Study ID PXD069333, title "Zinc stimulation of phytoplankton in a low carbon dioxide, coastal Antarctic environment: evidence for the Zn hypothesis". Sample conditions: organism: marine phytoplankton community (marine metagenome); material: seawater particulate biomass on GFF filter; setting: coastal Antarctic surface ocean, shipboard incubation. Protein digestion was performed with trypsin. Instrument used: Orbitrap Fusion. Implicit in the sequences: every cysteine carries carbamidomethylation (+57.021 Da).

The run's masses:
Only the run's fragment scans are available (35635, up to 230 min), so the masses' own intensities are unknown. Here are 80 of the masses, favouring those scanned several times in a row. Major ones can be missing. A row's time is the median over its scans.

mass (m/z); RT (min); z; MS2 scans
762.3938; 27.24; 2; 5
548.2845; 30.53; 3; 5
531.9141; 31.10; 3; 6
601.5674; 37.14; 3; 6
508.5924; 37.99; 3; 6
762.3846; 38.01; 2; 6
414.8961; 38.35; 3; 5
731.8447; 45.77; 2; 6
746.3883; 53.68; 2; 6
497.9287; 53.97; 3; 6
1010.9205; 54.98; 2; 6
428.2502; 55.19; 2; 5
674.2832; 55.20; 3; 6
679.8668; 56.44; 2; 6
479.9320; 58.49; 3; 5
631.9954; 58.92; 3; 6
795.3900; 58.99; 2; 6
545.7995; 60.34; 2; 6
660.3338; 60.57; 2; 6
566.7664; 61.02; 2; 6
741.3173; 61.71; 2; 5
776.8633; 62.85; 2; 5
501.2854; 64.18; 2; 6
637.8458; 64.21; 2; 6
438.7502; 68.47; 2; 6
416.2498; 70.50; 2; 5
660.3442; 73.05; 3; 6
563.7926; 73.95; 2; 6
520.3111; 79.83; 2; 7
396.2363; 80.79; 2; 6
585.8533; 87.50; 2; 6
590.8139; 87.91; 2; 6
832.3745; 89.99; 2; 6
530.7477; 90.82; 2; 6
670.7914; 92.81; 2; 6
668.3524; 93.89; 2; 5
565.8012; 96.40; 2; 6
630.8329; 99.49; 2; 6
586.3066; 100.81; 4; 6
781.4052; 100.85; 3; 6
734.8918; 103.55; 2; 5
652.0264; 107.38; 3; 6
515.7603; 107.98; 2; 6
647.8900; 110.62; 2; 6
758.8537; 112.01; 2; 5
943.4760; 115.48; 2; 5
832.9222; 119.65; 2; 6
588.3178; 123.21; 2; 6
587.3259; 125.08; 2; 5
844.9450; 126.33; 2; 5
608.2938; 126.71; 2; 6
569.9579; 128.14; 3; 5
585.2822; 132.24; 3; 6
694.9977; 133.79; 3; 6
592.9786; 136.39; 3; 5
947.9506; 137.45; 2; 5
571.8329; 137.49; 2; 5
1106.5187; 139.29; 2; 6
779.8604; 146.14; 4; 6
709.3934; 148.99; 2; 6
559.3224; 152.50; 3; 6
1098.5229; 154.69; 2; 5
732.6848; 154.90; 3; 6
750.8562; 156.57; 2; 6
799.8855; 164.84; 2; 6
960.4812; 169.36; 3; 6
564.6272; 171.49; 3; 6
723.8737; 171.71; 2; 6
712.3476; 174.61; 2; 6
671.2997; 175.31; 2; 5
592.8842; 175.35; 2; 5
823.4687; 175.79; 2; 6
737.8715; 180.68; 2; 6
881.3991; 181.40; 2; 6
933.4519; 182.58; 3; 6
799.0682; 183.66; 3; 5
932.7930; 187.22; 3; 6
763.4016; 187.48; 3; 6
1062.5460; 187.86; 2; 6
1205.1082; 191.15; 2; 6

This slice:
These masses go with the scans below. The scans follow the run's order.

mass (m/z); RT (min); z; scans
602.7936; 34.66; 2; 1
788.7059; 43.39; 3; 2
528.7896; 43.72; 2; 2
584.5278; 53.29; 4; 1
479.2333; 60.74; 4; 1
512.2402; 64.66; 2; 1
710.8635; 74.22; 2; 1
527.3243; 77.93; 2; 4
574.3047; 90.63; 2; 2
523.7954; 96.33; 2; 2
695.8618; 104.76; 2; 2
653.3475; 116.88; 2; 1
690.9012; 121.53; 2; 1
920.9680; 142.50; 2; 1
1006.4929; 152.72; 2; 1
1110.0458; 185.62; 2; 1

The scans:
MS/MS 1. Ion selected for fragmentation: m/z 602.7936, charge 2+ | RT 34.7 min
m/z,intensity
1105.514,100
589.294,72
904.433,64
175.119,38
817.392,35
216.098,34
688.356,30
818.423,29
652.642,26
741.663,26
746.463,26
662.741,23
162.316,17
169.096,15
Top hit: VGGSSEVEVGER (prob. 0.99)
Assignments: 175.119 is y1, 589.294 is y5, 688.356 is y6, 817.392 is y7, 904.433 is y8, 1105.514 is y11

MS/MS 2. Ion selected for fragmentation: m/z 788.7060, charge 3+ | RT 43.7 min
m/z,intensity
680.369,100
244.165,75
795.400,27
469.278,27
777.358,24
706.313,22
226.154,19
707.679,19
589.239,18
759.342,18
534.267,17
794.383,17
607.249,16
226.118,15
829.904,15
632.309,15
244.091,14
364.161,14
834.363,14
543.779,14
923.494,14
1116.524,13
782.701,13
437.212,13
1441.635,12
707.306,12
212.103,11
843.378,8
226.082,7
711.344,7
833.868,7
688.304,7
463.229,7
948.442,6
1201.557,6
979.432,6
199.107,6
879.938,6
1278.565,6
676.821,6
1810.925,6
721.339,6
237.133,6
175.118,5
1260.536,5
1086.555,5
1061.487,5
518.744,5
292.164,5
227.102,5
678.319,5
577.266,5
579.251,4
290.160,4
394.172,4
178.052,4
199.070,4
Top hit: ENPEHVAPTSTDYKDPNPQPK (prob. 0.99)
Assignments: 199.107 is internal PT, 212.103 is internal NP, 226.082 is b2-H2O, 226.118 is internal PQ, 226.154 is y2-H2O, 227.102 is internal PE, 237.133 is internal HV, 244.091 is b2, 244.165 is y2, 292.164 is y5++, 364.161 is internal PEH, 437.212 is internal EHVA, 463.229 is internal PEHV, 469.278 is y4, 534.267 is internal PEHVA, 543.779 is y9++, 579.251 is a5, 589.239 is b5-H2O, 607.249 is b5, 678.319 is a6, 680.369 is y6, 688.304 is b6-H2O, 706.313 is b6, 707.679 is y19+++, 759.342 is b7-H2O, 777.358 is b7, 782.701 is parent-H2O+++, 794.383 is y14++, 795.400 is y7, 829.904 is y15++, 833.868 is b15-H2O++, 834.363 is b15-NH3++, 923.494 is y8, 1086.555 is y9, 1260.536 is b12-H2O, 1278.565 is b12, 1441.635 is b13

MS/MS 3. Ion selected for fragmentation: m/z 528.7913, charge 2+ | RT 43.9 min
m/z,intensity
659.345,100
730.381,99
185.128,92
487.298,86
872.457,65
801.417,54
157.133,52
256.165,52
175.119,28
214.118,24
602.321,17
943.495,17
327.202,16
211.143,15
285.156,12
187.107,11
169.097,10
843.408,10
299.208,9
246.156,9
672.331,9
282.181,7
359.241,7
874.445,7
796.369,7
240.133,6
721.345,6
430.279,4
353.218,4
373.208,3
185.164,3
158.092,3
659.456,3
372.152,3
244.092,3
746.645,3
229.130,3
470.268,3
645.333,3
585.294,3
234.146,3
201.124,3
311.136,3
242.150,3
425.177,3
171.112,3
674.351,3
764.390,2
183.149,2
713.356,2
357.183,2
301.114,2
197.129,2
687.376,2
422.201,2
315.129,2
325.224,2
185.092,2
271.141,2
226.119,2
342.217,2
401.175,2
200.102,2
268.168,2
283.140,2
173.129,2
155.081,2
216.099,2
Top hit: LAAAAGDGALAR (prob. 0.99)
Assignments: 157.133 is a2, 158.092 is y1-NH3, 175.119 is y1, 185.128 is b2, 200.102 is internal AAG, 214.118 is internal AAA, 229.130 is y2-NH3, 242.150 is internal GAL, 244.092 is internal AGD, 246.156 is y2, 256.165 is b3, 271.141 is internal AAAG, 285.156 is internal AAAA, 299.208 is a4, 301.114 is internal AGDG, 315.129 is internal AAGD, 327.202 is b4, 342.217 is y3-NH3, 357.183 is y8-NH3++, 359.241 is y3, 430.279 is y4, 470.268 is y5-NH3, 487.298 is y5, 585.294 is y6-NH3, 602.321 is y6, 659.345 is y7, 713.356 is y8-NH3, 730.381 is y8, 801.417 is y9, 872.457 is y10, 943.495 is y11

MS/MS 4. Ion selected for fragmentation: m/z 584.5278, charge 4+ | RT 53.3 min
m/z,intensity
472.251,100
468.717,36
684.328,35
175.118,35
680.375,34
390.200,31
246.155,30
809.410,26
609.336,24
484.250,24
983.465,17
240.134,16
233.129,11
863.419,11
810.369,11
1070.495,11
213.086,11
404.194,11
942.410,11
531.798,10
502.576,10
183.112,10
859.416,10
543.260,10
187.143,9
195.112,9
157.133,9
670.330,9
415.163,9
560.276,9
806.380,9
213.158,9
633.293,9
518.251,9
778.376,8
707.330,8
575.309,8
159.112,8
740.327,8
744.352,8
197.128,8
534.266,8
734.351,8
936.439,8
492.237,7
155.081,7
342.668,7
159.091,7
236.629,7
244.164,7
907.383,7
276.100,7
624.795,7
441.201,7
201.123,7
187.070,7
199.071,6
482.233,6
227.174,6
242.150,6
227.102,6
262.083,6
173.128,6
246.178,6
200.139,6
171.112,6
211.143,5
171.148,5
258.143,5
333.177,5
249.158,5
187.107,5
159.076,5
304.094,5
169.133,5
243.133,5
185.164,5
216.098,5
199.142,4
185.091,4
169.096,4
Top hit: RPTEWHEVTEKEEPDPEAR (prob. 0.99)
Assignments: 159.091 is imm(W), 175.118 is y1, 236.629 is y4++, 246.155 is y2, 342.668 is y6++, 404.194 is b6++, 468.717 is b7++, 472.251 is y4, 484.250 is b4, 518.251 is b8++, 633.293 is b10++, 670.330 is b5, 684.328 is y6, 936.439 is b7, 942.410 is y8, 1070.495 is y9

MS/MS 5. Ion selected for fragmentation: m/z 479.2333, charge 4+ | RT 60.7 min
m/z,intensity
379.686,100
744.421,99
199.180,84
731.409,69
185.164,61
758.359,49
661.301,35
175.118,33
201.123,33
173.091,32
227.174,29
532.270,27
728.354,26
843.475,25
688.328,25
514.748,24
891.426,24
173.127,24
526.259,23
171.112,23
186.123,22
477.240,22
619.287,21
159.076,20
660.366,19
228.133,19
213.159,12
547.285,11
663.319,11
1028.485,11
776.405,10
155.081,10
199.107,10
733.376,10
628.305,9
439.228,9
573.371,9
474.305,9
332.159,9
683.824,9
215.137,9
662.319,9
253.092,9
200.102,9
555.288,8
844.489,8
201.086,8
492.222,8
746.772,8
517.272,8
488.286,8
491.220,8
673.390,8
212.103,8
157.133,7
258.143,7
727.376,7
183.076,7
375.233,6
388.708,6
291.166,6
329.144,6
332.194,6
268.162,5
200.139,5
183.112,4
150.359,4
Top hit: TASAQAEGGIHDLHSYTR (prob. 0.99)
Assignments: 155.081 is b2-H2O, 173.091 is b2, 175.118 is y1, 332.159 is y5++, 388.708 is y6++, 439.228 is y3, 514.748 is y8++, 526.259 is y4, 628.305 is y11++, 663.319 is y5, 683.824 is y12-H2O++, 728.354 is y13++, 776.405 is y6, 891.426 is y7, 1028.485 is y8

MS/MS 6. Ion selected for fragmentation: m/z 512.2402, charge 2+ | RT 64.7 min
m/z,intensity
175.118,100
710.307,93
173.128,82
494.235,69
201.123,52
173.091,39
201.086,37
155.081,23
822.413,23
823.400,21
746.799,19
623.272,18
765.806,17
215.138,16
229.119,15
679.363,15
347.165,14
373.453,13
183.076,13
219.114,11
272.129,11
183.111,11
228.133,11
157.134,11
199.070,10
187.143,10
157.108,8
Top hit: EALSEFGDR (prob. 0.99)
Assignments: 157.108 is y1-H2O, 173.091 is a2, 173.128 is internal LS-CO, 175.118 is y1, 183.076 is b2-H2O, 183.111 is internal LS-H2O, 201.086 is b2, 201.123 is internal LS, 347.165 is y3, 494.235 is y4, 623.272 is y5, 710.307 is y6, 823.400 is y7

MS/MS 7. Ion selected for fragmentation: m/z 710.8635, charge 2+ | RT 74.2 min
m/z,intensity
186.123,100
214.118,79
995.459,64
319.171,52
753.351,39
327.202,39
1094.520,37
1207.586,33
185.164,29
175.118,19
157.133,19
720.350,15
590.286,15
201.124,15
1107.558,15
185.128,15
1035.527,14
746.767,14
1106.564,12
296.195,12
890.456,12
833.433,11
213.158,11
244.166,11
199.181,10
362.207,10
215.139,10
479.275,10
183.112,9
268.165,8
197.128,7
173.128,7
Top hit: NVLVNQYGVDGSR (prob. 0.99)
Assignments: 175.118 is y1, 185.164 is internal VL-CO, 186.123 is a2, 213.158 is internal VL, 214.118 is b2, 319.171 is y3, 327.202 is b3, 590.286 is y6, 753.351 is y7, 995.459 is y9, 1094.520 is y10

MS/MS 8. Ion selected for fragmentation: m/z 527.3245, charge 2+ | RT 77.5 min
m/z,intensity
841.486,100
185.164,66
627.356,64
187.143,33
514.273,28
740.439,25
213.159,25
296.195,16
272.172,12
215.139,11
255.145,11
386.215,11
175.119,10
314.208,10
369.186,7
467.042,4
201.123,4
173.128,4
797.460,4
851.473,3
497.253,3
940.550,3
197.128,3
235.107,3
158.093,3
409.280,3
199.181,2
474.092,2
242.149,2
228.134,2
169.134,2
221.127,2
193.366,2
Top hit: LVTIIQNPR (prob. 0.75); alternatively none of these (prob. 0.25)
Assignments: 158.093 is y1-NH3, 173.128 is internal VT-CO, 175.119 is y1, 185.164 is a2, 187.143 is internal TI-CO, 197.128 is internal TI-H2O, 201.123 is internal VT, 213.159 is b2, 215.139 is internal TI, 242.149 is internal IQ, 255.145 is y2-NH3, 272.172 is y2, 296.195 is b3-H2O, 314.208 is b3, 369.186 is y3-NH3, 386.215 is y3, 409.280 is b4-H2O, 514.273 is y4, 627.356 is y5, 740.439 is y6, 841.486 is y7, 940.550 is y8

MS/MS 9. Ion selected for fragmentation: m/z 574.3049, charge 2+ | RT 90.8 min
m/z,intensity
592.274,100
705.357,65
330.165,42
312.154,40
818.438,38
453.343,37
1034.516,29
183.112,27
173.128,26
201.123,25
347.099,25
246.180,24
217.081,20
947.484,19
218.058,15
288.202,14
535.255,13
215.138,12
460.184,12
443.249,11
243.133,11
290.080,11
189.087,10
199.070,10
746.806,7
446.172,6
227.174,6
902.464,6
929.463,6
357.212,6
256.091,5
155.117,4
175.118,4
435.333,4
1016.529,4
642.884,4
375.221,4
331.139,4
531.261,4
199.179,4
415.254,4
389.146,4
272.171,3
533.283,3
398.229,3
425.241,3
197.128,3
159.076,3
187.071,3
Top hit: LSELLGCEVK (prob. 0.99)
Assignments: 173.128 is a2, 183.112 is b2-H2O, 189.087 is internal SE-CO, 199.070 is internal SE-H2O, 199.179 is internal LL-CO, 201.123 is b2, 215.138 is internal EL-CO, 217.081 is internal SE, 218.058 is internal GC, 227.174 is internal LL, 243.133 is internal EL, 246.180 is y2, 290.080 is internal CE, 312.154 is b3-H2O, 330.165 is b3, 347.099 is internal GCE, 357.212 is y3-H2O, 375.221 is y3, 389.146 is internal CEV, 415.254 is a4, 425.241 is b4-H2O, 443.249 is b4, 446.172 is internal GCEV, 460.184 is internal LGCE, 535.255 is y4, 592.274 is y5, 705.357 is y6, 818.438 is y7, 947.484 is y8, 1034.516 is y9

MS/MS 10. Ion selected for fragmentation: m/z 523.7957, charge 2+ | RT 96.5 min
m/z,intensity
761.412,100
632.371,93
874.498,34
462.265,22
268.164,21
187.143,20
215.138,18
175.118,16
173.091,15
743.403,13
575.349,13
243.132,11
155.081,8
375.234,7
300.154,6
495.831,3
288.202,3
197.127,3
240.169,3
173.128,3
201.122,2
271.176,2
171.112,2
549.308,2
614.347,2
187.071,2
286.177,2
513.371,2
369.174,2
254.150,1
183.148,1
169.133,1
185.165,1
Top hit: ATIEGLSSLR (prob. 0.99)
Assignments: 155.081 is b2-H2O, 171.112 is internal GL, 173.091 is b2, 173.128 is internal LS-CO, 175.118 is y1, 187.071 is internal EG, 187.143 is internal TI-CO, 197.127 is internal TI-H2O, 201.122 is internal LS, 215.138 is internal TI, 243.132 is internal IE, 268.164 is b3-H2O, 271.176 is y2-NH3, 286.177 is b3, 288.202 is y2, 300.154 is internal IEG, 375.234 is y3, 462.265 is y4, 575.349 is y5, 632.371 is y6, 743.403 is y7-H2O, 761.412 is y7, 874.498 is y8

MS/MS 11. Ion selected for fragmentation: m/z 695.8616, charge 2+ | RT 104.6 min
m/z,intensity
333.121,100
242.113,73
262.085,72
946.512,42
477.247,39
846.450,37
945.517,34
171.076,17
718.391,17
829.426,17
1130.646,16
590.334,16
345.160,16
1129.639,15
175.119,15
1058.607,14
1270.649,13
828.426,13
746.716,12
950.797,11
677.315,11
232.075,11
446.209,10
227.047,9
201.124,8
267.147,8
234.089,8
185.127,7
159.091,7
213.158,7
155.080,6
Top hit: TCALVQQICAVK (prob. 0.99)
Assignments: 185.127 is internal AL, 213.158 is internal LV, 232.075 is internal CA, 234.089 is a2, 262.085 is b2, 333.121 is b3, 345.160 is internal CAL, 446.209 is b4, 477.247 is y4, 590.334 is y5, 718.391 is y6, 829.426 is y7-NH3, 846.450 is y7, 945.517 is y8, 1058.607 is y9, 1129.639 is y10, 1130.646 is y10 13C

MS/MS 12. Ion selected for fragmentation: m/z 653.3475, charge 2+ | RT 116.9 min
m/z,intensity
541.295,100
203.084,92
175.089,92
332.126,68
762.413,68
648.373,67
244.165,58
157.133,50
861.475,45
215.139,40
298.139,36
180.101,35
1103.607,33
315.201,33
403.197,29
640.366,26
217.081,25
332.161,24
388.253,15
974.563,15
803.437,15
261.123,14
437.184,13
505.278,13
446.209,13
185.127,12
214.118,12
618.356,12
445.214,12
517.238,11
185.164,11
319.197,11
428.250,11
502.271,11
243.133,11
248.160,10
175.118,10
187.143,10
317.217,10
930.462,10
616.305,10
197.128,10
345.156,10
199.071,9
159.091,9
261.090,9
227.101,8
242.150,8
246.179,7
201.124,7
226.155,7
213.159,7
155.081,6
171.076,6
Top hit: AMELVNPYAAVK (prob. 0.99)
Assignments: 175.089 is a2, 185.164 is internal LV-CO, 203.084 is b2, 213.159 is internal LV, 214.118 is internal VN, 215.139 is internal EL-CO, 242.150 is internal AAV, 243.133 is internal EL, 246.179 is y2, 261.090 is internal ME, 261.123 is internal PY, 317.217 is y3, 332.126 is b3, 332.161 is internal PYA, 388.253 is y4, 403.197 is internal PYAA, 445.214 is b4, 648.373 is y6, 762.413 is y7, 861.475 is y8, 974.563 is y9, 1103.607 is y10

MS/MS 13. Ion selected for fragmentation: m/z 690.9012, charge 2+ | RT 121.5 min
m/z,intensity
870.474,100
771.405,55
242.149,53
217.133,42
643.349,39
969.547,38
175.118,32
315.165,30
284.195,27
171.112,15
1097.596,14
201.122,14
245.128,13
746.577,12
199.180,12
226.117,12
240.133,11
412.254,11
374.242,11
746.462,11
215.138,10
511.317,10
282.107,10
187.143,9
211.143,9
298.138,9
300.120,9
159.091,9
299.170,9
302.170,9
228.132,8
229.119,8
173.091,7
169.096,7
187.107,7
Top hit: GLLQVVQTARPQA (prob. 0.99)
Assignments: 171.112 is b2, 173.091 is internal TA, 226.117 is internal PQ, 228.132 is internal QV, 242.149 is internal LQ, 284.195 is b3, 298.138 is y3-NH3, 315.165 is y3, 412.254 is b4, 511.317 is b5, 643.349 is y6, 771.405 is y7, 870.474 is y8, 969.547 is y9, 1097.596 is y10

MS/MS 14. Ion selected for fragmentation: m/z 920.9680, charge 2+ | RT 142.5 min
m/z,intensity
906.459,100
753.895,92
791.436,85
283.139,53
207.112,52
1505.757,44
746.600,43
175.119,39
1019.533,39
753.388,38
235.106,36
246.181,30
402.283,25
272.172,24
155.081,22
Top hit: AYTPGQGFIDGGGFQVVK (prob. 0.90)
Assignments: 155.081 is internal PG, 207.112 is a2, 235.106 is b2, 246.181 is y2, 283.139 is internal PGQ, 753.388 is y15++, 791.436 is y8, 906.459 is y9, 1019.533 is y10, 1505.757 is y15

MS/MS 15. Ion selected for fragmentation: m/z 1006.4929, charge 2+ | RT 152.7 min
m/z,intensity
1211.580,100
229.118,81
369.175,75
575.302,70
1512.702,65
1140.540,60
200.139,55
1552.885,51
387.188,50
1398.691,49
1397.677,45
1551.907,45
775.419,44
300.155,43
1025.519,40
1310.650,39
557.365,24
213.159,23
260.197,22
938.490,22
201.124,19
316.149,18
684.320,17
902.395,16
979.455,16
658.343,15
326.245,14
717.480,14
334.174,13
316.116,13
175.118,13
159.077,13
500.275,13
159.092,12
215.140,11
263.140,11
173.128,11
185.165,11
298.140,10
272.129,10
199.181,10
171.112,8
Top hit: LDASLDSVADSYSLGEELK (prob. 0.99)
Assignments: 159.077 is internal AS, 171.112 is internal VA, 201.124 is a2, 229.118 is b2, 260.197 is y2, 298.140 is internal SLD-H2O, 300.155 is b3, 316.116 is internal GEE, 316.149 is internal SLD, 369.175 is b4-H2O, 387.188 is b4, 500.275 is b5, 575.302 is y5, 684.320 is b7-H2O, 775.419 is y7, 938.490 is y8, 1025.519 is y9, 1140.540 is y10, 1211.580 is y11, 1310.650 is y12, 1397.677 is y13, 1398.691 is y13 13C, 1512.702 is y14

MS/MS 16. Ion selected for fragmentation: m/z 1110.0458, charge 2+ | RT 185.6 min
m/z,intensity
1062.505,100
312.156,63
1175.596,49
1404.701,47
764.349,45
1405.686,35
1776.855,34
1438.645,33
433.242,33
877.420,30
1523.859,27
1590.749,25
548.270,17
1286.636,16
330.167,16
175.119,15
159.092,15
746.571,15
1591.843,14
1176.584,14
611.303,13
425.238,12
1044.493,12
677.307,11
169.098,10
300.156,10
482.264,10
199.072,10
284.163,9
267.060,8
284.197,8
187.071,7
Top hit: ESLLGEWTQIGQLSEDGSAAK (prob. 0.99)
Assignments: 159.092 is imm(W), 187.071 is internal GE, 199.072 is b2-H2O, 284.197 is internal LLG, 300.156 is internal LGE, 312.156 is b3-H2O, 330.167 is b3, 425.238 is b4-H2O, 433.242 is y5, 482.264 is b5-H2O, 548.270 is y6, 611.303 is b6-H2O, 677.307 is y7, 764.349 is y8, 877.420 is y9, 1044.493 is b9, 1062.505 is y11, 1175.596 is y12, 1286.636 is y13-NH3, 1404.701 is y14, 1590.749 is y15, 1776.855 is y17

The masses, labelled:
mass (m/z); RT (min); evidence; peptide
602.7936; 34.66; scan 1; VGGSSEVEVGER
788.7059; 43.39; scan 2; ENPEHVAPTSTDYKDPNPQPK
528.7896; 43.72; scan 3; LAAAAGDGALAR
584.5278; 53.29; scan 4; RPTEWHEVTEKEEPDPEAR
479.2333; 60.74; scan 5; TASAQAEGGIHDLHSYTR
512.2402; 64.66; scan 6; EALSEFGDR
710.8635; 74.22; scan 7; NVLVNQYGVDGSR
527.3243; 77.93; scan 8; LVTIIQNPR (uncertain)
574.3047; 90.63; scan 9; LSELLGCEVK
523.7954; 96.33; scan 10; ATIEGLSSLR
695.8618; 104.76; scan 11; TCALVQQICAVK
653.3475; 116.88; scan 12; AMELVNPYAAVK
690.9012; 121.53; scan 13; GLLQVVQTARPQA
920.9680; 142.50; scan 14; AYTPGQGFIDGGGFQVVK
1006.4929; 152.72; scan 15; LDASLDSVADSYSLGEELK
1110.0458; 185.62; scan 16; ESLLGEWTQIGQLSEDGSAAK